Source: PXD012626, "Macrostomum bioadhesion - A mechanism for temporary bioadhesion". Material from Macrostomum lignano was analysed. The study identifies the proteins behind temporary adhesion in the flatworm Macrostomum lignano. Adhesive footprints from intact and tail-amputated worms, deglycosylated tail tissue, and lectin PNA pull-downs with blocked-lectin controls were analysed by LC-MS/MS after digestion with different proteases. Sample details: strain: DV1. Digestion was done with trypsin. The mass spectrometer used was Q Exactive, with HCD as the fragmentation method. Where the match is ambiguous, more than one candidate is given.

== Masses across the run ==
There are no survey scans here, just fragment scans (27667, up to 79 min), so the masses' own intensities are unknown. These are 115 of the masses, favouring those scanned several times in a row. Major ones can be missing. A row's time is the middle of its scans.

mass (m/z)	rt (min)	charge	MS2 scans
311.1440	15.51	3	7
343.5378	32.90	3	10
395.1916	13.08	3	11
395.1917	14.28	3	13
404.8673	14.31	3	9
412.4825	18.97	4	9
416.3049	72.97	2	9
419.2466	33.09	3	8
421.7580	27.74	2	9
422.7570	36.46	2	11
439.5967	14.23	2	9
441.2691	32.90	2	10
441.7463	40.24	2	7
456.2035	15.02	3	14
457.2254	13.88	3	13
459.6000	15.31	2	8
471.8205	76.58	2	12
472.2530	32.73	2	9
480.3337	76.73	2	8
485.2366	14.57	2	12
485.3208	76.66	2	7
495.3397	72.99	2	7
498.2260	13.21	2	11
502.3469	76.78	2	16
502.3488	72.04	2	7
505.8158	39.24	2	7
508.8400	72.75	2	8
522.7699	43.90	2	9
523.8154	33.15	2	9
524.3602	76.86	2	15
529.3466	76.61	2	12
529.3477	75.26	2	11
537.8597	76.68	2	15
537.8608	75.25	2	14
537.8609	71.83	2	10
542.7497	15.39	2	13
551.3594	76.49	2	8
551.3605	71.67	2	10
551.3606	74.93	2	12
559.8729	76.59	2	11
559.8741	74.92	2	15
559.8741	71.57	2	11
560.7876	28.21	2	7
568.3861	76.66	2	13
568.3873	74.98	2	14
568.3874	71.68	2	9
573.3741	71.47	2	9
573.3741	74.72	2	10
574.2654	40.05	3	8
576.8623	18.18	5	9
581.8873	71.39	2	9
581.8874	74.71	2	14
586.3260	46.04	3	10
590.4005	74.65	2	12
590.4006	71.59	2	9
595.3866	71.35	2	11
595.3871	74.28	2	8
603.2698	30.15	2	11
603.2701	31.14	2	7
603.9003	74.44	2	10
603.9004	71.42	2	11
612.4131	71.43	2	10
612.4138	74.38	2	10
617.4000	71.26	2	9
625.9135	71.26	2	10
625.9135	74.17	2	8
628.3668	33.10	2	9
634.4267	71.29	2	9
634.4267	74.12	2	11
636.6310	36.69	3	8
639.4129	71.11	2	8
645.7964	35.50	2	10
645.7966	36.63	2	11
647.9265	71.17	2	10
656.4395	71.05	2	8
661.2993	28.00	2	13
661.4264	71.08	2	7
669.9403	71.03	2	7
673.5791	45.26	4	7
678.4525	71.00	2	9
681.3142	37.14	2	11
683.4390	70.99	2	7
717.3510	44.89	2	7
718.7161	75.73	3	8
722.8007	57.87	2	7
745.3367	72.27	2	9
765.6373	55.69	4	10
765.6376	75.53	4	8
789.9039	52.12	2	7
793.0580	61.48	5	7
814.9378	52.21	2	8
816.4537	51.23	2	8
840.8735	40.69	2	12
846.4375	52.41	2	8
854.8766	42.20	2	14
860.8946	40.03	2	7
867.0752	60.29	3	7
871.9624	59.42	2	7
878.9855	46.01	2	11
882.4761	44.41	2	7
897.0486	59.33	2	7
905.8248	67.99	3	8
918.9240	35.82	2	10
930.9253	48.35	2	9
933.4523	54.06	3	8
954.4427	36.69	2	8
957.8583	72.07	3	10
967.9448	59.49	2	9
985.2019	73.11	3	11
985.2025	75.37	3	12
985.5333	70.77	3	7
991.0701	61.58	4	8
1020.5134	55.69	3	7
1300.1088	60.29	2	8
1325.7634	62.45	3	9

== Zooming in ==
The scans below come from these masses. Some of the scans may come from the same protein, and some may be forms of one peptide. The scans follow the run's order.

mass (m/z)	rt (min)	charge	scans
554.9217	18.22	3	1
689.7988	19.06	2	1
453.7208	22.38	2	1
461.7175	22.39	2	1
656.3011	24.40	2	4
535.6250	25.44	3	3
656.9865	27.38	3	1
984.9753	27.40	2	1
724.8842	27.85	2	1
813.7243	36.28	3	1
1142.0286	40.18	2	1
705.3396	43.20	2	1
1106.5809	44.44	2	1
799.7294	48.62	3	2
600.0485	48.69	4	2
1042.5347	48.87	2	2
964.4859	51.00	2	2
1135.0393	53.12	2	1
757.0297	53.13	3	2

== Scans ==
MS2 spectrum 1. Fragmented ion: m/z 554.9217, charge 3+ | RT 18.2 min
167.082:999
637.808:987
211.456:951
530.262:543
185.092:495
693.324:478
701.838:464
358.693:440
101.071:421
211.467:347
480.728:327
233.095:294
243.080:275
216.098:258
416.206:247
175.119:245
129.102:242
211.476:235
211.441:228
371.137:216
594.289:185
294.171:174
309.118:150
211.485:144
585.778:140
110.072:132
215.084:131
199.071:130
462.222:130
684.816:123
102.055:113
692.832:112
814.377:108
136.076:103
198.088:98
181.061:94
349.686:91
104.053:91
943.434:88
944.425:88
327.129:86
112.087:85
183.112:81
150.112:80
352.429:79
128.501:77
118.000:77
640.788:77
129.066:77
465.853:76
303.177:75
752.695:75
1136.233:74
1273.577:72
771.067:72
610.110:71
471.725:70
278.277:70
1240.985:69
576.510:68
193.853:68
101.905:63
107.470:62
Fragment assignments: 175.119 [y1], 303.177 [y2], 294.171 [y4^2+], 358.693 [y5^2+], 416.206 [y6^2+], 480.728 [y7^2+], 530.262 [y8^2+], 594.289 [y9^2+], 637.808 [y10^2+], 701.838 [y11^2+], 349.686 [y5-18^2+], 814.377 [y6-17], 471.725 [y7-18^2+], 585.778 [y9-17^2+], 692.832 [y11-18^2+], 693.324 [y11-17^2+], 243.080 [b2-18], 371.137 [b3-18], 102.055 [a1], 233.095 [a2], 198.088 [QS-18 internal], 216.098 [QS internal], 101.071 [imm(Q)], 104.053 [imm(M)], 112.087 [imm(R-17)]
Proposed peptide: EMQSQVEDEQRQR (confident, 99%)
Protein: Paramyosin (A0A1I8JI03)

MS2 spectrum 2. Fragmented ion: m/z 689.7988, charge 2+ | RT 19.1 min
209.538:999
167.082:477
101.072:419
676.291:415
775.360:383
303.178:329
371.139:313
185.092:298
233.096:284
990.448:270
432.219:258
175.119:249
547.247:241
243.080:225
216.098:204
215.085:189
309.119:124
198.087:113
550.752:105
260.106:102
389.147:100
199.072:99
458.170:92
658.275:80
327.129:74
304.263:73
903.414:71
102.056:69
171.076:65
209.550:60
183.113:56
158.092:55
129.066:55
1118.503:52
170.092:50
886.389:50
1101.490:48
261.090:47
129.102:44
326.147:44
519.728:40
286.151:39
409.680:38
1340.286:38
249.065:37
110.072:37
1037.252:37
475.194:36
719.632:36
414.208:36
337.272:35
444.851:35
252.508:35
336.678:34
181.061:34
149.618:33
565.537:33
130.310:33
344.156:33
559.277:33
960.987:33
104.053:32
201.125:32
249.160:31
Fragment assignments: 175.119 [y1], 303.178 [y2], 432.219 [y3], 547.247 [y4], 676.291 [y5], 775.360 [y6], 903.414 [y7], 990.448 [y8], 1118.503 [y9], 261.090 [b2], 389.147 [b3], 158.092 [y1-17], 286.151 [y2-17], 414.208 [y3-18], 658.275 [y5-18], 886.389 [y7-17], 1101.490 [y9-17], 550.752 [y9-18^2+], 243.080 [b2-18], 371.139 [b3-18], 458.170 [b4-18], 102.056 [a1], 233.096 [a2], 198.087 [QS-18 internal], 216.098 [QS internal], 260.106 [MQ internal], 326.147 [QSQ-18 internal], 344.156 [QSQ internal], 475.194 [MQSQ internal], 101.072 [imm(Q)], 104.053 [imm(M)]
Proposed peptide: EMQSQVEDEQR (confident, 99%)
Protein: Paramyosin (A0A1I8JI03)

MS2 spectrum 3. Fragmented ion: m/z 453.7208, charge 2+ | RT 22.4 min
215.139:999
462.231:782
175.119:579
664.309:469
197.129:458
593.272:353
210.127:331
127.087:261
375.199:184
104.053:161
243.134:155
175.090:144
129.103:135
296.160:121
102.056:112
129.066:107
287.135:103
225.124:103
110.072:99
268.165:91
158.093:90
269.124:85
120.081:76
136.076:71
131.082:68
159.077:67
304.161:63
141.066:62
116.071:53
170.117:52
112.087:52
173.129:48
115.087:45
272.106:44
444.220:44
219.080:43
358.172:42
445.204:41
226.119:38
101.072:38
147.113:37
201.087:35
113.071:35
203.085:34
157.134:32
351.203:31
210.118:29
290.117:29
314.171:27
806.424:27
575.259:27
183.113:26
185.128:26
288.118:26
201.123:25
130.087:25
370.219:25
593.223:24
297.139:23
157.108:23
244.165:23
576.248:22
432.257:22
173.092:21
Fragment assignments: 175.119 [y1], 304.161 [y2], 375.199 [y3], 462.231 [y4], 593.272 [y5], 297.139 [y5^2+], 664.309 [y6], 243.134 [b2], 314.171 [b3], 157.108 [y1-18], 158.093 [y1-17], 287.135 [y2-17], 358.172 [y3-17], 444.220 [y4-18], 575.259 [y5-18], 576.248 [y5-17], 225.124 [b2-18], 296.160 [b3-18], 102.056 [a1], 215.139 [a2], 131.082 [SA-28 internal], 141.066 [SA-18 internal], 157.134 [LA-28 internal], 159.077 [SA internal], 173.092 [AE-28 internal], 175.090 [AM-28 internal], 185.128 [LA internal], 201.087 [AE internal], 203.085 [AM internal], 219.080 [MS internal], 272.106 [AMS-18 internal], 288.118 [SAE internal], 290.117 [AMS internal], 104.053 [imm(M)], 112.087 [imm(R-17)]
Proposed peptide: ELAMSAER (confident, 99%)
Protein: Paramyosin (A0A1I8JI03)

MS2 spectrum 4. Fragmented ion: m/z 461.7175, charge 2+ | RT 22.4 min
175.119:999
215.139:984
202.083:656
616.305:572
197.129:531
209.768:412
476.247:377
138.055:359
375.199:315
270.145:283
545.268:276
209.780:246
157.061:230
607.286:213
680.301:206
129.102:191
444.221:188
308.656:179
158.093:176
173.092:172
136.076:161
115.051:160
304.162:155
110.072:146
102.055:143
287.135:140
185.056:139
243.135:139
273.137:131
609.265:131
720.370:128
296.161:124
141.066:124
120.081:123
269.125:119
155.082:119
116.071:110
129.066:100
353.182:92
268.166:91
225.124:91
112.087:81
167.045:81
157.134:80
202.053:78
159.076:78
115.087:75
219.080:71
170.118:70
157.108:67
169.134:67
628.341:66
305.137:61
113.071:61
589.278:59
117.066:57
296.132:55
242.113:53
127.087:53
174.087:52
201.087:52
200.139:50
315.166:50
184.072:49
Relative to scan 3, the neutral mass is about 15.99 Da heavier. Shared peaks include scan 3's b2, y1, y2 and y3. Moved by the same mass, divided by the ion's charge: scan 3's y5 to 609.265, y5^2+ to 305.137, y6 to 680.301.
Fragment assignments: 175.119 [y1], 304.162 [y2], 375.199 [y3], 609.265 [y5], 305.137 [y5^2+], 680.301 [y6], 243.135 [b2], 157.108 [y1-18], 158.093 [y1-17], 287.135 [y2-17], 444.221 [y4-18], 545.268 [y5-64], 273.137 [y5-64^2+], 296.132 [y5-18^2+], 616.305 [y6-64], 225.124 [b2-18], 296.161 [b3-18], 102.055 [a1], 215.139 [a2], 112.087 [imm(R-17)]
Proposed peptide: ELAM(ox)SAER (confident, 98%)
Protein: Paramyosin (A0A1I8JI03)

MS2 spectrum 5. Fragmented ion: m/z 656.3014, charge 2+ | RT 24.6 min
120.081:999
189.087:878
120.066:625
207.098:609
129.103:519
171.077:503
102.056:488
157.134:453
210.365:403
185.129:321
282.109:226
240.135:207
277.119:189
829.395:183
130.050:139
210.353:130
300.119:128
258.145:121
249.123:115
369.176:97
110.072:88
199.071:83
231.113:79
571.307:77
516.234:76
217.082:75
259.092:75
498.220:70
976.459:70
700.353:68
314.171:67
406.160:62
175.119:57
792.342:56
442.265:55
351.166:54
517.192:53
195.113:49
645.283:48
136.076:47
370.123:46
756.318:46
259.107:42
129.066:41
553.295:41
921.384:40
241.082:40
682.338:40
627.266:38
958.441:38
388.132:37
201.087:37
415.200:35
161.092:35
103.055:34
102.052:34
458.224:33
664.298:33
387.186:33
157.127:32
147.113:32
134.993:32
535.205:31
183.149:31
Fragment assignments: 120.066 [y1], 207.098 [y2], 185.129 [b2], 314.171 [b3], 442.265 [b4], 571.307 [b5], 700.353 [b6], 829.395 [b7], 415.200 [b7^2+], 976.459 [b8], 102.056 [y1-18], 189.087 [y2-18], 553.295 [b5-18], 682.338 [b6-18], 958.441 [b8-18], 157.134 [a2], 199.071 [ES-18 internal], 201.087 [AE internal], 217.082 [ES internal], 240.135 [EK-18 internal], 241.082 [EE-18 internal], 249.123 [EF-28 internal], 258.145 [EK internal], 259.092 [EE internal], 259.107 [EF-18 internal], 277.119 [EF internal], 369.176 [EKE-18 internal], 370.123 [EEE-18 internal], 387.186 [EKE internal], 388.132 [EEE internal], 406.160 [EEF internal], 458.224 [AEKE internal], 516.234 [EKEE internal], 535.205 [EEEF internal], 120.081 [imm(F)]
Proposed peptide: LAEKEEEFEST (tentative, 50%); else IAEKEEEFEST (tentative, 50%)
The sequence fits with Ile and with Leu.
Protein: Paramyosin (A0A1I8JI03)

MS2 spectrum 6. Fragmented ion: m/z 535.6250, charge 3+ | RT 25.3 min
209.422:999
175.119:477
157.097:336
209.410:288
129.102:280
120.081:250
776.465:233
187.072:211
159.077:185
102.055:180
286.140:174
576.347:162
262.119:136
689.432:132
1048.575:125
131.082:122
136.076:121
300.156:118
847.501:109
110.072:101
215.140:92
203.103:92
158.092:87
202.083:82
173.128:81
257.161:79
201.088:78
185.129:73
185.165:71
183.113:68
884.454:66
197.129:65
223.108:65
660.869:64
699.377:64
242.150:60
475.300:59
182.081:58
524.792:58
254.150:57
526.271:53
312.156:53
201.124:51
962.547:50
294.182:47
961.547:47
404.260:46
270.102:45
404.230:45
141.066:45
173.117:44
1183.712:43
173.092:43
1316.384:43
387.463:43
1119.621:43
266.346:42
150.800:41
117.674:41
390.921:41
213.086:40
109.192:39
Fragment assignments: 175.119 [y1], 404.260 [y3], 475.300 [y4], 576.347 [y5], 689.432 [y6], 776.465 [y7], 847.501 [y8], 961.547 [y9], 1048.575 [y10], 524.792 [y10^2+], 1119.621 [y11], 157.097 [b2], 286.140 [b3], 158.092 [y1-17], 129.102 [a2], 300.156 [GEL internal], 102.055 [imm(E)], 962.547 [y9 13C]
Proposed peptide: VGELSASNASLTATKR (confident, 99%)
Protein: Paramyosin (A0A1I8JI03)

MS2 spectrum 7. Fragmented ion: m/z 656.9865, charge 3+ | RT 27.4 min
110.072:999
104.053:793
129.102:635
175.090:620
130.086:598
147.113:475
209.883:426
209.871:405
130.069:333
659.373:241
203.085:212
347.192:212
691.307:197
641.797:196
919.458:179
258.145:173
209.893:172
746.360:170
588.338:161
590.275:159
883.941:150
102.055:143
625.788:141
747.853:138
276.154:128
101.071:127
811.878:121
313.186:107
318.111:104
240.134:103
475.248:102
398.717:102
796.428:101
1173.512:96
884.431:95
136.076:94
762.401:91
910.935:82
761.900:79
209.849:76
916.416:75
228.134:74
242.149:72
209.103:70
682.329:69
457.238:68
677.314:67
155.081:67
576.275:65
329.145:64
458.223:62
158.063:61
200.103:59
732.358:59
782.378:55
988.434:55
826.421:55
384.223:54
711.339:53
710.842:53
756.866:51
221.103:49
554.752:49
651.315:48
Fragment assignments: 147.113 [y1], 276.154 [y2], 347.192 [y3], 475.248 [y4], 588.338 [y5], 659.373 [y6], 796.428 [y7], 398.717 [y7^2+], 761.900 [y13^2+], 826.421 [y14^2+], 883.941 [y15^2+], 919.458 [y16^2+], 203.085 [b2], 318.111 [b3], 916.416 [b8], 1173.512 [b10], 691.307 [b12^2+], 747.853 [b13^2+], 811.878 [b14^2+], 129.102 [y1-18], 130.086 [y1-17], 258.145 [y2-18], 130.069 [y2-17^2+], 457.238 [y4-18], 458.223 [y4-17], 910.935 [y16-17^2+], 175.090 [a2], 651.315 [parent-17^3+], 200.103 [QA internal], 209.103 [HA internal], 242.149 [LQ internal], 313.186 [ALQ internal], 329.145 [AEQ internal], 384.223 [ALQA internal], 101.071 [imm(Q)], 102.055 [imm(E)], 104.053 [imm(M)], 110.072 [imm(H)], 762.401 [y13^2+ 13C]
Proposed peptide: MADELRAEQEHALQAEK (confident, 99%)
Protein: Paramyosin (A0A1I8JI03)

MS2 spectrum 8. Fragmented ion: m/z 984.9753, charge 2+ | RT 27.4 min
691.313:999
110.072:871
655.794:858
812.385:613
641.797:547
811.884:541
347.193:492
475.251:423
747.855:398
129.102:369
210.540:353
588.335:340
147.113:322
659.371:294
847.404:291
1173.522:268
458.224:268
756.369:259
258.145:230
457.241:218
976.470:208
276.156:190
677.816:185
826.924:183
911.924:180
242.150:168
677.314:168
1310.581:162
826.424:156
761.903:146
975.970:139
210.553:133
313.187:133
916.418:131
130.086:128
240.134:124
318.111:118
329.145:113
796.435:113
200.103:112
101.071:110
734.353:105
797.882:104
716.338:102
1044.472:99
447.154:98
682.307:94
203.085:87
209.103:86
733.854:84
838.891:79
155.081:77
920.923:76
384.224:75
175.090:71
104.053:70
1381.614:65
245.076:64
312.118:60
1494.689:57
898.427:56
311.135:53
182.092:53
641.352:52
The same neutral mass as scan 7, in a different charge state and at about the same time. Shared peaks include that scan's y2, y3, y4, y5, y6, y7, y13^2+ and y14^2+.
Fragment assignments: 147.113 [y1], 276.156 [y2], 347.193 [y3], 475.251 [y4], 588.335 [y5], 659.371 [y6], 796.435 [y7], 761.903 [y13^2+], 826.424 [y14^2+], 203.085 [b2], 318.111 [b3], 447.154 [b4], 716.338 [b6], 916.418 [b8], 1044.472 [b9], 1173.522 [b10], 1310.581 [b11], 655.794 [b11^2+], 1381.614 [b12], 691.313 [b12^2+], 1494.689 [b13], 747.855 [b13^2+], 811.884 [b14^2+], 847.404 [b15^2+], 911.924 [b16^2+], 129.102 [y1-18], 130.086 [y1-17], 258.145 [y2-18], 457.241 [y4-18], 458.224 [y4-17], 682.307 [b12-18^2+], 838.891 [b15-17^2+], 175.090 [a2], 975.970 [parent-18^2+], 976.470 [parent-17^2+], 200.103 [QA internal], 209.103 [HA internal], 242.150 [LQ internal], 245.076 [DE internal], 311.135 [AEQ-18 internal], 313.187 [ALQ internal], 329.145 [AEQ internal], 384.224 [ALQA internal], 101.071 [imm(Q)], 104.053 [imm(M)], 110.072 [imm(H)], 812.385 [b14^2+ 13C], 826.924 [y14^2+ 13C]
Proposed peptide: MADELRAEQEHALQAEK (confident, 99%)
Protein: Paramyosin (A0A1I8JI03)

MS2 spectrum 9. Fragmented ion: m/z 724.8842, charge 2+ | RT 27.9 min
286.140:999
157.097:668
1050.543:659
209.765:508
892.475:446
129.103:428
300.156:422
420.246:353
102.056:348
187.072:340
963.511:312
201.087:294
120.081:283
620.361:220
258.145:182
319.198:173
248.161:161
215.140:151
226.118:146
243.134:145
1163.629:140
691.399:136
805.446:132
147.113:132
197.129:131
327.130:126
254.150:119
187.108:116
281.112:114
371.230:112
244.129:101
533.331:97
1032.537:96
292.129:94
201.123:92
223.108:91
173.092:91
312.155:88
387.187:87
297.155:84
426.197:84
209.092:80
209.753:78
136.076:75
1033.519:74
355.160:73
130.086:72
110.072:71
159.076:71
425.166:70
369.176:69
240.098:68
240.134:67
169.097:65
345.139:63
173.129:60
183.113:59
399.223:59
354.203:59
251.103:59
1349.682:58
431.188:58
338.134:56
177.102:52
Against scan 6, this peptide measures about 156.10 Da lighter. Recurring here: that scan's b2 and b3. Shifted by that mass: that scan's y3 to 248.161 (y2 here), y4 to 319.198 (y3 here), y5 to 420.246 (y4 here), y6 to 533.331 (y5 here), y7 to 620.361 (y6 here).
Fragment assignments: 147.113 [y1], 248.161 [y2], 319.198 [y3], 420.246 [y4], 533.331 [y5], 620.361 [y6], 691.399 [y7], 805.446 [y8], 892.475 [y9], 963.511 [y10], 1050.543 [y11], 1163.629 [y12], 1349.682 [y14], 157.097 [b2], 286.140 [b3], 399.223 [b4], 130.086 [y1-17], 1032.537 [y11-18], 1033.519 [y11-17], 129.103 [a2], 258.145 [a3], 371.230 [a4], 159.076 [SA internal], 173.092 [TA internal], 173.129 [LS-28 internal], 183.113 [LS-18 internal], 187.072 [GE internal], 197.129 [LT-18 internal], 201.123 [LS internal], 215.140 [LT internal], 243.134 [EL internal], 300.156 [GEL internal], 387.187 [GELS internal], 102.056 [imm(E)]
Proposed peptide: VGELSASNASLTATK (confident, 99%)
Protein: Paramyosin (A0A1I8JI03)

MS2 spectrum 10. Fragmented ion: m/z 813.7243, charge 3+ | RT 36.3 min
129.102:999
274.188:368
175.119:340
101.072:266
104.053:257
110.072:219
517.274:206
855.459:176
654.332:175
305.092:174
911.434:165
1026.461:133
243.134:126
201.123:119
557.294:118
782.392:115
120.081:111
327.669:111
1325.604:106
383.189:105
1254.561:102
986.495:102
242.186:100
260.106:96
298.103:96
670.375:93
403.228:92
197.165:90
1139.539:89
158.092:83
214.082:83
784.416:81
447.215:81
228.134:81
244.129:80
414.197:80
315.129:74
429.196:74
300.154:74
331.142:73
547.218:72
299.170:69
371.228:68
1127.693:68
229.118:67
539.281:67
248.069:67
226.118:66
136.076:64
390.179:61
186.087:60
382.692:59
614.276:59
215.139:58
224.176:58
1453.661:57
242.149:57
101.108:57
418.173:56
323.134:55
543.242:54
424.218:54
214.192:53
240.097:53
Fragment assignments: 175.119 [y1], 274.188 [y2], 403.228 [y3], 517.274 [y4], 654.332 [y5], 327.669 [y5^2+], 782.392 [y6], 911.434 [y7], 1026.461 [y8], 1139.539 [y9], 1254.561 [y10], 1325.604 [y11], 1453.661 [y12], 242.186 [b2], 371.228 [b3], 557.294 [b5], 670.375 [b6], 784.416 [b7], 855.459 [b8], 986.495 [b9], 158.092 [y1-17], 382.692 [y6-18^2+], 383.189 [y6-17^2+], 447.215 [y7-18^2+], 224.176 [b2-18], 539.281 [b5-18], 101.108 [a1], 214.192 [a2], 186.087 [NA internal], 201.123 [DI-28 internal], 215.139 [LE-28 internal], 228.134 [IN internal], 229.118 [DI internal], 243.134 [LE internal], 260.106 [MQ internal], 299.170 [INA internal], 300.154 [ADI internal], 315.129 [QAD internal], 331.142 [AMQ internal], 414.197 [ADIN internal], 429.196 [LEAD internal], 101.072 [imm(Q)], 104.053 [imm(M)], 110.072 [imm(H)]
Proposed peptide: KLEADINAMQADLDEQHNEVR (confident, 99%)
Protein: Paramyosin (A0A1I8JI03)

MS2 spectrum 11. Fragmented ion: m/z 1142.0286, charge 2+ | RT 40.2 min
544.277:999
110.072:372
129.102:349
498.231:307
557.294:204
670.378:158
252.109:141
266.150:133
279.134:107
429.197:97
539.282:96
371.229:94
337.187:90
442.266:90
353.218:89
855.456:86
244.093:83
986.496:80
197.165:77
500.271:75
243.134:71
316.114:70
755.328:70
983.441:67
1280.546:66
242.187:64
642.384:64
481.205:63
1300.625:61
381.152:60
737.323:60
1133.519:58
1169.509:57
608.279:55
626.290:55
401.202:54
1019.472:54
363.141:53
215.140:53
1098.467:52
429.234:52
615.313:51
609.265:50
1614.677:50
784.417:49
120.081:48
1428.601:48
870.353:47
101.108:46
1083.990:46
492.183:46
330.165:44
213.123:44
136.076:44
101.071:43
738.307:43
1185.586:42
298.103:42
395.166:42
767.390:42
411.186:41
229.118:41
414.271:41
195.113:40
Compared with scan 10, this peptide measures about 156.11 Da lighter. The peaks in common include that scan's b2, b3, b5, b6, b7, b8 and b9. Moved by the same mass: scan 10's y5 to 498.231 (y4 here), y6 to 626.290 (y5 here), y7 to 755.328 (y6 here), y8 to 870.353 (y7 here), y9 to 983.441 (y8 here).
Fragment assignments: 498.231 [y4], 626.290 [y5], 755.328 [y6], 870.353 [y7], 983.441 [y8], 1098.467 [y9], 1169.509 [y10], 1428.601 [y12], 242.187 [b2], 371.229 [b3], 442.266 [b4], 557.294 [b5], 670.378 [b6], 784.417 [b7], 855.456 [b8], 986.496 [b9], 1185.586 [b11], 1300.625 [b12], 229.118 [y2-18], 481.205 [y4-17], 608.279 [y5-18], 609.265 [y5-17], 737.323 [y6-18], 738.307 [y6-17], 1280.546 [y11-17], 353.218 [b3-18], 539.282 [b5-18], 767.390 [b7-17], 101.108 [a1], 414.271 [a4], 642.384 [a6], 1133.519 [parent-17^2+], 215.140 [LE-28 internal], 243.134 [LE internal], 244.093 [NE internal], 252.109 [HN internal], 298.103 [EAD-18 internal], 316.114 [EAD internal], 363.141 [HNE-18 internal], 381.152 [HNE internal], 395.166 [EQH internal], 429.197 [LEAD internal], 101.071 [imm(Q)], 110.072 [imm(H)]
Proposed peptide: KLEADINAMQADLDEQHNEV (confident, 99%)
Protein: Paramyosin (A0A1I8JI03)

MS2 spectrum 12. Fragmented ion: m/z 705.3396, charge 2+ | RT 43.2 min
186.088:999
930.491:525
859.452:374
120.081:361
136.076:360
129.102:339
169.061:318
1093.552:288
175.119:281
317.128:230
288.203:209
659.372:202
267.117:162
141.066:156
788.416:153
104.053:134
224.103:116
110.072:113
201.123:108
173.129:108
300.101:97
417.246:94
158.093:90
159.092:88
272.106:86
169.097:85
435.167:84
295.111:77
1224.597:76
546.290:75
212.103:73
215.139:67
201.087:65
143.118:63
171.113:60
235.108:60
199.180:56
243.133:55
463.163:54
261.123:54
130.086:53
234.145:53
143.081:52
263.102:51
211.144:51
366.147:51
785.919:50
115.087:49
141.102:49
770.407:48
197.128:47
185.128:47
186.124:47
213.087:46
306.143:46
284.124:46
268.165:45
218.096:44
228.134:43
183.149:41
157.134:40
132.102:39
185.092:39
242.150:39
Fragment assignments: 175.119 [y1], 288.203 [y2], 417.246 [y3], 546.290 [y4], 659.372 [y5], 788.416 [y6], 859.452 [y7], 930.491 [y8], 1093.552 [y9], 1224.597 [y10], 186.088 [b2], 317.128 [b3], 770.407 [y6-18], 169.061 [b2-17], 300.101 [b3-17], 463.163 [b4-17], 158.093 [a2], 115.087 [AA-28 internal], 143.081 [AA internal], 201.087 [AE internal], 215.139 [EL-28 internal], 235.108 [YA internal], 243.133 [EL internal], 267.117 [MY-28 internal], 295.111 [MY internal], 306.143 [YAA internal], 366.147 [MYA internal], 104.053 [imm(M)], 136.076 [imm(Y)]
Proposed peptide: ANMYAAELEELR (confident, 99%)
Protein: Paramyosin (A0A1I8JI03)

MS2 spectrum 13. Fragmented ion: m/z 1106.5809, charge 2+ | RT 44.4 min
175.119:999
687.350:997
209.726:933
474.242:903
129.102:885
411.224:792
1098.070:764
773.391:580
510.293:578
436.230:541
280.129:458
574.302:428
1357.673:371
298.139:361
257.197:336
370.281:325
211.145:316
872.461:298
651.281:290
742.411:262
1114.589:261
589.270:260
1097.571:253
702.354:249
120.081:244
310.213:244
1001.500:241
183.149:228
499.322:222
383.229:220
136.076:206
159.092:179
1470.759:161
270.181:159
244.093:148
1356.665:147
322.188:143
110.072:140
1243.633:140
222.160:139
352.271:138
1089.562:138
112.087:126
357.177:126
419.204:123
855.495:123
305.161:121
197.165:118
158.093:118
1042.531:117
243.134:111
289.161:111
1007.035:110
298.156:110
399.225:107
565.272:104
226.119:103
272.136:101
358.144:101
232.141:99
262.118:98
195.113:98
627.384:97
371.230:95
Fragment assignments: 175.119 [y1], 289.161 [y2], 474.242 [y4], 589.270 [y5], 702.354 [y6], 773.391 [y7], 872.461 [y8], 1001.500 [y9], 1114.589 [y10], 1243.633 [y11], 1357.673 [y12], 1470.759 [y13], 1042.531 [y18^2+], 257.197 [b2], 370.281 [b3], 499.322 [b4], 627.384 [b5], 742.411 [b6], 855.495 [b7], 158.093 [y1-17], 272.136 [y2-17], 352.271 [b3-18], 1097.571 [parent-18^2+], 1098.070 [parent-17^2+], 243.134 [LE internal], 244.093 [QD internal], 357.177 [QDI internal], 371.230 [KLE internal], 399.225 [VALD internal], 112.087 [imm(R-17)]
Proposed peptide: KKLEQDINELEVALDNANR (confident, 99%)
Protein: Paramyosin (A0A1I8JI03)

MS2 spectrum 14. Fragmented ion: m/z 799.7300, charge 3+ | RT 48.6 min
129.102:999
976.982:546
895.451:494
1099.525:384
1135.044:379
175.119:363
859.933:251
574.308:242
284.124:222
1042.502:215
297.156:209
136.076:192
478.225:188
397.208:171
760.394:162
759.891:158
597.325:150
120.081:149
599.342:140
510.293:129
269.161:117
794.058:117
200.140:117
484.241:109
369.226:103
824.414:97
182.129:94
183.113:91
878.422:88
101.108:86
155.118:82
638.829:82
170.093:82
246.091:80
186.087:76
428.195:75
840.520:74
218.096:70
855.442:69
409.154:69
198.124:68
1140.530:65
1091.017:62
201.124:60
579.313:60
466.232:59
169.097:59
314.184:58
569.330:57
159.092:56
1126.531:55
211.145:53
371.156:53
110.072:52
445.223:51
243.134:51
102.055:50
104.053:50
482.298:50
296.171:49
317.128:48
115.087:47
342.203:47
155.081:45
Fragment assignments: 175.119 [y1], 478.225 [y4], 878.422 [y8], 574.308 [y10^2+], 638.829 [y11^2+], 759.891 [y13^2+], 824.414 [y14^2+], 859.933 [y15^2+], 895.451 [y16^2+], 976.982 [y17^2+], 1042.502 [y18^2+], 1099.525 [y19^2+], 1135.044 [y20^2+], 200.140 [b2], 314.184 [b3], 445.223 [b4], 1091.017 [y19-17^2+], 1126.531 [y20-17^2+], 182.129 [b2-18], 183.113 [b2-17], 296.171 [b3-18], 297.156 [b3-17], 428.195 [b4-17], 101.108 [a1], 794.058 [parent-17^3+], 186.087 [AN internal], 201.124 [SL internal], 218.096 [NM-28 internal], 243.134 [EL internal], 246.091 [NM internal], 317.128 [ANM internal], 409.154 [NMY internal], 102.055 [imm(E)], 104.053 [imm(M)], 136.076 [imm(Y)], 760.394 [y13^2+ 13C]
Proposed peptide: KANMYAAELEELRASLESSER (confident, 99%)
Protein: Paramyosin (A0A1I8JI03)

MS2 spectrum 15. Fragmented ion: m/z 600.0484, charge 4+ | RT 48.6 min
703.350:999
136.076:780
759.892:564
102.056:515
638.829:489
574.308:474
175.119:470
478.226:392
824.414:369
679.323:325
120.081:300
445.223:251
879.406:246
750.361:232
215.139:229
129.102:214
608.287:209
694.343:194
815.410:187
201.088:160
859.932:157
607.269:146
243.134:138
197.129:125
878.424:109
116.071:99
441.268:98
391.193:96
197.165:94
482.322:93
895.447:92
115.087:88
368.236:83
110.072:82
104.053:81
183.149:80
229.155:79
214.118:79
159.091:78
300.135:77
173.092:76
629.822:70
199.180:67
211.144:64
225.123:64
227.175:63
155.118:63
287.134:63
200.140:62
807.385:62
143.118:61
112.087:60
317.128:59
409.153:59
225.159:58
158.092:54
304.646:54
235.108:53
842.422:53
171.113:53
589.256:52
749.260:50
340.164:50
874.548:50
Same neutral mass as scan 14, at another charge and at about the same time. Recurring here: scan 14's y4, y8, y10^2+, y11^2+, y13^2+, y14^2+, y15^2+ and y16^2+.
Fragment assignments: 175.119 [y1], 391.193 [y3], 478.226 [y4], 607.269 [y5], 807.385 [y7], 878.424 [y8], 574.308 [y10^2+], 638.829 [y11^2+], 703.350 [y12^2+], 759.892 [y13^2+], 824.414 [y14^2+], 859.932 [y15^2+], 895.447 [y16^2+], 200.140 [b2], 445.223 [b4], 608.287 [b5], 304.646 [b5^2+], 679.323 [b6], 340.164 [b6^2+], 750.361 [b7], 879.406 [b8], 158.092 [y1-17], 287.134 [y2-17], 589.256 [y5-18], 629.822 [y11-18^2+], 694.343 [y12-18^2+], 815.410 [y14-18^2+], 173.092 [AE-28 internal], 201.088 [AE internal], 215.139 [EL-28 internal], 225.123 [EL-18 internal], 235.108 [YA internal], 243.134 [EL internal], 317.128 [ANM internal], 409.153 [NMY internal], 102.056 [imm(E)], 104.053 [imm(M)], 112.087 [imm(R-17)], 136.076 [imm(Y)]
Proposed peptide: KANMYAAELEELRASLESSER (confident, 99%)
Protein: Paramyosin (A0A1I8JI03)

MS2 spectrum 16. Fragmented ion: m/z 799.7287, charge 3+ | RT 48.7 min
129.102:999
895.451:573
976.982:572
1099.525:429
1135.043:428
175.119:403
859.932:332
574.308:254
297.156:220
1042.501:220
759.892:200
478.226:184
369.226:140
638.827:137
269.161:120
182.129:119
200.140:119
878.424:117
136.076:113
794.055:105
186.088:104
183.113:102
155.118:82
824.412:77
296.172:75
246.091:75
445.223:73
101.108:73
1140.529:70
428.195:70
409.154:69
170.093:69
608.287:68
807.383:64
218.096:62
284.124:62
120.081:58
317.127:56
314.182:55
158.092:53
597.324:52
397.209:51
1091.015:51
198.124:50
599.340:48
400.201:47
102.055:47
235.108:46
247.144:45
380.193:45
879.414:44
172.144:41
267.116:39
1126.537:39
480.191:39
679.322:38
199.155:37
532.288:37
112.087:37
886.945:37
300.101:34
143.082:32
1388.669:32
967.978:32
Same neutral mass as scan 15, at another charge and at about the same time. Recurring here: scan 15's y7, y8, y10^2+, y11^2+, y13^2+, y14^2+, y15^2+ and y16^2+.
Fragment assignments: 175.119 [y1], 478.226 [y4], 807.383 [y7], 878.424 [y8], 574.308 [y10^2+], 638.827 [y11^2+], 759.892 [y13^2+], 824.412 [y14^2+], 859.932 [y15^2+], 895.451 [y16^2+], 976.982 [y17^2+], 1042.501 [y18^2+], 1099.525 [y19^2+], 1135.043 [y20^2+], 200.140 [b2], 314.182 [b3], 445.223 [b4], 608.287 [b5], 679.322 [b6], 158.092 [y1-17], 1388.669 [y12-17], 967.978 [y17-18^2+], 1091.015 [y19-17^2+], 1126.537 [y20-17^2+], 182.129 [b2-18], 183.113 [b2-17], 296.172 [b3-18], 297.156 [b3-17], 428.195 [b4-17], 101.108 [a1], 172.144 [a2], 794.055 [parent-17^3+], 143.082 [AA internal], 186.088 [AN internal], 218.096 [NM-28 internal], 235.108 [YA internal], 246.091 [NM internal], 317.127 [ANM internal], 409.154 [NMY internal], 480.191 [ANMY internal], 102.055 [imm(E)], 112.087 [imm(R-17)], 136.076 [imm(Y)]
Proposed peptide: KANMYAAELEELRASLESSER (confident, 99%)
Protein: Paramyosin (A0A1I8JI03)

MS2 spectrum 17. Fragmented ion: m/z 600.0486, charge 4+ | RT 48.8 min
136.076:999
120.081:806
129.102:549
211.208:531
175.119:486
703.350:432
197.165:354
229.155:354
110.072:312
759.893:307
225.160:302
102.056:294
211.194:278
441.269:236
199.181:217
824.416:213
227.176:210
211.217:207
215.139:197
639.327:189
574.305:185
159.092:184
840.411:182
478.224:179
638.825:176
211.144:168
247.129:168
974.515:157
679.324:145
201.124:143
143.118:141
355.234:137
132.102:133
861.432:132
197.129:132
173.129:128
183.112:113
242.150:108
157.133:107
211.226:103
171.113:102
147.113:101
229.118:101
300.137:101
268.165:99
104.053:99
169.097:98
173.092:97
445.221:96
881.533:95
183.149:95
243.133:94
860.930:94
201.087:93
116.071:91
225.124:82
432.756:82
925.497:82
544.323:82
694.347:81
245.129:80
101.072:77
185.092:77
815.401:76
Same precursor as scan 15 and at about the same time. Recurring here: that scan's b6, y1, y4, y10^2+, y11^2+, y12^2+, y13^2+ and y14^2+.
Fragment assignments: 175.119 [y1], 478.224 [y4], 574.305 [y10^2+], 638.825 [y11^2+], 703.350 [y12^2+], 759.893 [y13^2+], 824.416 [y14^2+], 445.221 [b4], 679.324 [b6], 694.347 [y12-18^2+], 815.401 [y14-18^2+], 183.112 [b2-17], 102.056 [imm(E)], 104.053 [imm(M)], 136.076 [imm(Y)], 639.327 [y11^2+ 13C]
Proposed peptide: KANMYAAELEELRASLESSER (fairly confident, 90%)
Protein: Paramyosin (A0A1I8JI03)

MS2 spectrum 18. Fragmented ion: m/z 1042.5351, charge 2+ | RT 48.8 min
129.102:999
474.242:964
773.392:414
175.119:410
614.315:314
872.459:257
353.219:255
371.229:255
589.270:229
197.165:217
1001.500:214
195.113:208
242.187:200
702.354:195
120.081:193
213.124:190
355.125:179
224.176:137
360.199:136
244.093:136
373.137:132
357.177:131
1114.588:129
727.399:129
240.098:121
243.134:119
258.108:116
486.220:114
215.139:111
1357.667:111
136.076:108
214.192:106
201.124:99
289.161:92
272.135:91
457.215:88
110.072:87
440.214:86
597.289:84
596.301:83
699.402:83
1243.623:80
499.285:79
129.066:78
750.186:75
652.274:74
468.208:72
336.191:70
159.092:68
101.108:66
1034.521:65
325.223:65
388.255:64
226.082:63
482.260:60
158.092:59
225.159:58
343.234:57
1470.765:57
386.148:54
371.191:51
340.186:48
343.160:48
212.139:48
Relative to scan 13, this peptide measures about 128.09 Da lighter. Shared peaks include scan 13's y6, y7, y8, y9, y10, y11, y12 and y13. Shifted by that mass: that scan's b3 to 242.187 (b2 here), b4 to 371.229 (b3 here), b5 to 499.285 (b4 here), b6 to 614.315 (b5 here), b7 to 727.399 (b6 here).
Fragment assignments: 175.119 [y1], 289.161 [y2], 360.199 [y3], 474.242 [y4], 589.270 [y5], 702.354 [y6], 773.392 [y7], 872.459 [y8], 1001.500 [y9], 1114.588 [y10], 1243.623 [y11], 1357.667 [y12], 1470.765 [y13], 242.187 [b2], 371.229 [b3], 499.285 [b4], 614.315 [b5], 727.399 [b6], 158.092 [y1-17], 272.135 [y2-17], 457.215 [y4-17], 224.176 [b2-18], 225.159 [b2-17], 353.219 [b3-18], 482.260 [b4-17], 596.301 [b5-18], 597.289 [b5-17], 101.108 [a1], 214.192 [a2], 343.234 [a3], 699.402 [a6], 215.139 [LE-28 internal], 240.098 [EQ-18 internal], 243.134 [LE internal], 244.093 [QD internal], 258.108 [EQ internal], 343.160 [DIN internal], 355.125 [EQD-18 internal], 357.177 [QDI internal], 371.191 [LEQ internal], 373.137 [EQD internal], 486.220 [LEQD internal]
Proposed peptide: KLEQDINELEVALDNANR (confident, 99%)
Protein: Paramyosin (A0A1I8JI03)

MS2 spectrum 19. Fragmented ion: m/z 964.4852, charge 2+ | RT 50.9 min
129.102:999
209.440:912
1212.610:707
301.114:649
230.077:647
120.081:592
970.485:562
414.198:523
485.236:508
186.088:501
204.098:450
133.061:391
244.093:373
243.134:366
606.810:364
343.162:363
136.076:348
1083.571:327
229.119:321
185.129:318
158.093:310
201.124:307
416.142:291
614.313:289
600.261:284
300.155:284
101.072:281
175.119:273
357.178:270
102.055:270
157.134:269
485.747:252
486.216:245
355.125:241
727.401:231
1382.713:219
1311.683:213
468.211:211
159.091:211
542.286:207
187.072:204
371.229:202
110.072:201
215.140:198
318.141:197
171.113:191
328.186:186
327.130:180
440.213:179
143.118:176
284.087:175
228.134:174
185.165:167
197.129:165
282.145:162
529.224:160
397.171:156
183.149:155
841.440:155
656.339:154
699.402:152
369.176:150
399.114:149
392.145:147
Relative to scan 18, this peptide measures about 156.10 Da lighter. Recurring here: that scan's b3, b5 and b6. Moved by the same mass: that scan's y2 to 133.061 (y1 here), y3 to 204.098 (y2 here), y4 to 318.141 (y3 here).
Fragment assignments: 133.061 [y1], 204.098 [y2], 318.141 [y3], 371.229 [b3], 614.313 [b5], 727.401 [b6], 841.440 [b7], 970.485 [b8], 485.747 [b8^2+], 1083.571 [b9], 542.286 [b9^2+], 1212.610 [b10], 606.810 [b10^2+], 1311.683 [b11], 656.339 [b11^2+], 1382.713 [b12], 186.088 [y2-18], 187.072 [y2-17], 301.114 [y3-17], 416.142 [y4-17], 529.224 [y5-17], 600.261 [y6-17], 699.402 [a6], 282.145 [EVA-18 internal], 300.155 [EVA internal], 343.162 [DIN internal], 357.178 [QDI internal], 414.198 [ALDN internal], 101.072 [imm(Q)], 102.055 [imm(E)]
Proposed peptide: KLEQDINELEVALDNAN (confident, 99%)
Protein: Paramyosin (A0A1I8JI03)

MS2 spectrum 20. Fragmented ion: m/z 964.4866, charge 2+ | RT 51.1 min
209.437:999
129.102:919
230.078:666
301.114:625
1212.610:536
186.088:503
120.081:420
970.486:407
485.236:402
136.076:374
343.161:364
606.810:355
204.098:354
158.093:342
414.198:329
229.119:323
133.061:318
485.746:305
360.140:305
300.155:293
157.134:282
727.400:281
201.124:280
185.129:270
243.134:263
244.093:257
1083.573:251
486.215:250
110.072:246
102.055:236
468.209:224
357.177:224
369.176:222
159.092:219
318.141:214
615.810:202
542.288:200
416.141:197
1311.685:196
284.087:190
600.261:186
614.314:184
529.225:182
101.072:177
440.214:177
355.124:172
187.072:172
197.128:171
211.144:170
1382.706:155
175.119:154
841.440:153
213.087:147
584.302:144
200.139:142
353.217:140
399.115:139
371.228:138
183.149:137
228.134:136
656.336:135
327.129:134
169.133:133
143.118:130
Same precursor as scan 19 and at about the same time. Recurring here: that scan's b10, b10^2+, b11, b11^2+, b12, y1, y2 and y3.
Fragment assignments: 133.061 [y1], 204.098 [y2], 318.141 [y3], 371.228 [b3], 614.314 [b5], 727.400 [b6], 841.440 [b7], 970.486 [b8], 485.746 [b8^2+], 1083.573 [b9], 542.288 [b9^2+], 1212.610 [b10], 606.810 [b10^2+], 1311.685 [b11], 656.336 [b11^2+], 1382.706 [b12], 186.088 [y2-18], 187.072 [y2-17], 301.114 [y3-17], 416.141 [y4-17], 529.225 [y5-17], 600.261 [y6-17], 353.217 [b3-18], 300.155 [EVA internal], 343.161 [DIN internal], 357.177 [QDI internal], 414.198 [ALDN internal], 101.072 [imm(Q)], 102.055 [imm(E)]
Proposed peptide: KLEQDINELEVALDNAN (confident, 99%)
Protein: Paramyosin (A0A1I8JI03)

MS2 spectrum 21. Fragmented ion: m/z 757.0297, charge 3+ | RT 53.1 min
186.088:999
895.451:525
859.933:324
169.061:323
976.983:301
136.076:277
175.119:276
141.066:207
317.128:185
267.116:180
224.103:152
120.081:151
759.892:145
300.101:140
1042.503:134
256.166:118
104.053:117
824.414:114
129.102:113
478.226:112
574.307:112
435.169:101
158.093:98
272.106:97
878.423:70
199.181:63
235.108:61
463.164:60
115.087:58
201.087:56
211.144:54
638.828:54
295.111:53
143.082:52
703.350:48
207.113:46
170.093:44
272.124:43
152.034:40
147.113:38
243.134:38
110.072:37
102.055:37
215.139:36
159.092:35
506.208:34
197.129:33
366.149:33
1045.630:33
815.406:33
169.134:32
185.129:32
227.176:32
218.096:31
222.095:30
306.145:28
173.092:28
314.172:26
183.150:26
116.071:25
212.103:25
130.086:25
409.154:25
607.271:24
Against scan 16, the neutral mass is about 128.10 Da lighter. Shared peaks include scan 16's y10^2+, y11^2+, y13^2+, y14^2+, y15^2+, y16^2+, y17^2+ and y18^2+. Shifted by that mass: that scan's b3 to 186.088 (b2 here), b4 to 317.128 (b3 here).
Fragment assignments: 175.119 [y1], 478.226 [y4], 607.271 [y5], 878.423 [y8], 574.307 [y10^2+], 638.828 [y11^2+], 703.350 [y12^2+], 759.892 [y13^2+], 824.414 [y14^2+], 859.933 [y15^2+], 895.451 [y16^2+], 976.983 [y17^2+], 1042.503 [y18^2+], 186.088 [b2], 317.128 [b3], 815.406 [y14-18^2+], 169.061 [b2-17], 300.101 [b3-17], 463.164 [b4-17], 158.093 [a2], 115.087 [AA-28 internal], 143.082 [AA internal], 173.092 [AE-28 internal], 201.087 [AE internal], 207.113 [YA-28 internal], 215.139 [EL-28 internal], 235.108 [YA internal], 243.134 [EL internal], 267.116 [MY-28 internal], 272.124 [AAE internal], 295.111 [MY internal], 306.145 [YAA internal], 314.172 [AEL internal], 366.149 [MYA internal], 409.154 [NMY internal], 102.055 [imm(E)], 104.053 [imm(M)], 136.076 [imm(Y)]
Proposed peptide: ANMYAAELEELRASLESSER (confident, 99%)
Protein: Paramyosin (A0A1I8JI03)

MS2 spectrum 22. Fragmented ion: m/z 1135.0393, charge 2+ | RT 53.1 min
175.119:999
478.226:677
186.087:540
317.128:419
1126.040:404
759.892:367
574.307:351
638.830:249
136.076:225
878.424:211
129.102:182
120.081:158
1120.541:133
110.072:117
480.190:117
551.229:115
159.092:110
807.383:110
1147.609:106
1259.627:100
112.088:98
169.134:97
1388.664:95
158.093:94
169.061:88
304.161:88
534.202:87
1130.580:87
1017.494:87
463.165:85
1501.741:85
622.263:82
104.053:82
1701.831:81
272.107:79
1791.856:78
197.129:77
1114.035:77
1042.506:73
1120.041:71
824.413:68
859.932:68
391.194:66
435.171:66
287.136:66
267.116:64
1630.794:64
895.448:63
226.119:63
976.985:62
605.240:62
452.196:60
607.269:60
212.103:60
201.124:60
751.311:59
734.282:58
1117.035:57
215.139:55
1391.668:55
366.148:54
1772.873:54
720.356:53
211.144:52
Same neutral mass as scan 21, at another charge and at about the same time. Recurring here: scan 21's y10^2+, y11^2+, y13^2+, y14^2+, y15^2+, y16^2+, y17^2+ and y18^2+.
Fragment assignments: 175.119 [y1], 304.161 [y2], 391.194 [y3], 478.226 [y4], 607.269 [y5], 720.356 [y6], 807.383 [y7], 878.424 [y8], 1147.609 [y10], 574.307 [y10^2+], 638.830 [y11^2+], 759.892 [y13^2+], 824.413 [y14^2+], 859.932 [y15^2+], 895.448 [y16^2+], 976.985 [y17^2+], 1042.506 [y18^2+], 186.087 [b2], 317.128 [b3], 480.190 [b4], 551.229 [b5], 622.263 [b6], 751.311 [b7], 1391.668 [b12], 1791.856 [b16], 287.136 [y2-17], 1017.494 [y9-17], 1130.580 [y10-17], 1259.627 [y11-17], 1388.664 [y12-17], 1501.741 [y13-17], 1630.794 [y14-17], 1701.831 [y15-17], 1772.873 [y16-17], 169.061 [b2-17], 463.165 [b4-17], 534.202 [b5-17], 605.240 [b6-17], 734.282 [b7-17], 158.093 [a2], 452.196 [a4], 1126.040 [parent-18^2+], 201.124 [SL internal], 366.148 [MYA internal], 104.053 [imm(M)], 112.088 [imm(R-17)], 136.076 [imm(Y)]
Proposed peptide: ANMYAAELEELRASLESSER (confident, 99%)
Protein: Paramyosin (A0A1I8JI03)

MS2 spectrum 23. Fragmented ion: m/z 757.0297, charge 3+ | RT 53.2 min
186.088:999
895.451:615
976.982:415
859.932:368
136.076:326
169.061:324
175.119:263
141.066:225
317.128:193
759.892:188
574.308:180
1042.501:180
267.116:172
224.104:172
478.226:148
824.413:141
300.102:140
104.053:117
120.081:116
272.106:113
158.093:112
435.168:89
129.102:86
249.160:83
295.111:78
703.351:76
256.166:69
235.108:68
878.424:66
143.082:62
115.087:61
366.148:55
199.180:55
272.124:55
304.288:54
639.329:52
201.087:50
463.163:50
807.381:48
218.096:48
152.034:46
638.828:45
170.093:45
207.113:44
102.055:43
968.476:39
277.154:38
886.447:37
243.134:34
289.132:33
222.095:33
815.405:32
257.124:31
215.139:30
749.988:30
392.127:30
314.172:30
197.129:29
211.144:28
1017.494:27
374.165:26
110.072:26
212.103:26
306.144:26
Same precursor as scan 21 and at about the same time. The peaks in common include scan 21's y11^2+, y12^2+, y13^2+, y14^2+, y15^2+, y16^2+, y17^2+ and y18^2+.
Fragment assignments: 175.119 [y1], 478.226 [y4], 807.381 [y7], 878.424 [y8], 574.308 [y10^2+], 638.828 [y11^2+], 703.351 [y12^2+], 759.892 [y13^2+], 824.413 [y14^2+], 859.932 [y15^2+], 895.451 [y16^2+], 976.982 [y17^2+], 1042.501 [y18^2+], 186.088 [b2], 317.128 [b3], 374.165 [y3-17], 1017.494 [y9-17], 815.405 [y14-18^2+], 886.447 [y16-18^2+], 968.476 [y17-17^2+], 169.061 [b2-17], 300.102 [b3-17], 463.163 [b4-17], 158.093 [a2], 289.132 [a3], 115.087 [AA-28 internal], 143.082 [AA internal], 201.087 [AE internal], 207.113 [YA-28 internal], 215.139 [EL-28 internal], 235.108 [YA internal], 243.134 [EL internal], 267.116 [MY-28 internal], 272.124 [AAE internal], 295.111 [MY internal], 306.144 [YAA internal], 314.172 [AEL internal], 366.148 [MYA internal], 102.055 [imm(E)], 104.053 [imm(M)], 136.076 [imm(Y)], 639.329 [y11^2+ 13C]
Proposed peptide: ANMYAAELEELRASLESSER (confident, 99%)
Protein: Paramyosin (A0A1I8JI03)

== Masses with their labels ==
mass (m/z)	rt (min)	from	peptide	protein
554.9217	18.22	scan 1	EMQSQVEDEQRQR	Paramyosin (A0A1I8JI03)
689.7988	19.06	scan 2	EMQSQVEDEQR	Paramyosin (A0A1I8JI03)
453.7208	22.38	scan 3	ELAMSAER	Paramyosin (A0A1I8JI03)
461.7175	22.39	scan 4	ELAM(ox)SAER	Paramyosin (A0A1I8JI03)
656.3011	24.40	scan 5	LAEKEEEFEST (I or L uncertain)	Paramyosin (A0A1I8JI03)
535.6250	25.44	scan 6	VGELSASNASLTATKR	Paramyosin (A0A1I8JI03)
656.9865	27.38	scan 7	MADELRAEQEHALQAEK	Paramyosin (A0A1I8JI03)
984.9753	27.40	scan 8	MADELRAEQEHALQAEK	Paramyosin (A0A1I8JI03)
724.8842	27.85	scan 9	VGELSASNASLTATK	Paramyosin (A0A1I8JI03)
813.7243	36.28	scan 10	KLEADINAMQADLDEQHNEVR	Paramyosin (A0A1I8JI03)
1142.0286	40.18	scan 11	KLEADINAMQADLDEQHNEV	Paramyosin (A0A1I8JI03)
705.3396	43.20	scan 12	ANMYAAELEELR	Paramyosin (A0A1I8JI03)
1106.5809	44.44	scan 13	KKLEQDINELEVALDNANR	Paramyosin (A0A1I8JI03)
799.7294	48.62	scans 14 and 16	KANMYAAELEELRASLESSER	Paramyosin (A0A1I8JI03)
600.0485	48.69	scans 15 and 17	KANMYAAELEELRASLESSER	Paramyosin (A0A1I8JI03)
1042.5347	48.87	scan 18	KLEQDINELEVALDNANR	Paramyosin (A0A1I8JI03)
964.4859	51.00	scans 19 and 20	KLEQDINELEVALDNAN	Paramyosin (A0A1I8JI03)
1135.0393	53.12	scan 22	ANMYAAELEELRASLESSER	Paramyosin (A0A1I8JI03)
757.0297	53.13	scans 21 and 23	ANMYAAELEELRASLESSER	Paramyosin (A0A1I8JI03)

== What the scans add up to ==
- Scans 1, 2, 3, 4, 5, 6, 7, 8, 9, 10, 11, 12, 13, 14, 15, 16, 17, 18, 19, 20, 21, 22 and 23: 15 peptides of Paramyosin (A0A1I8JI03). These scans cover residues 1602-1612, 1642-1660, 1678-1690, 1695-1723, 1739-1775 and 1791-1807 of its 1988 residues.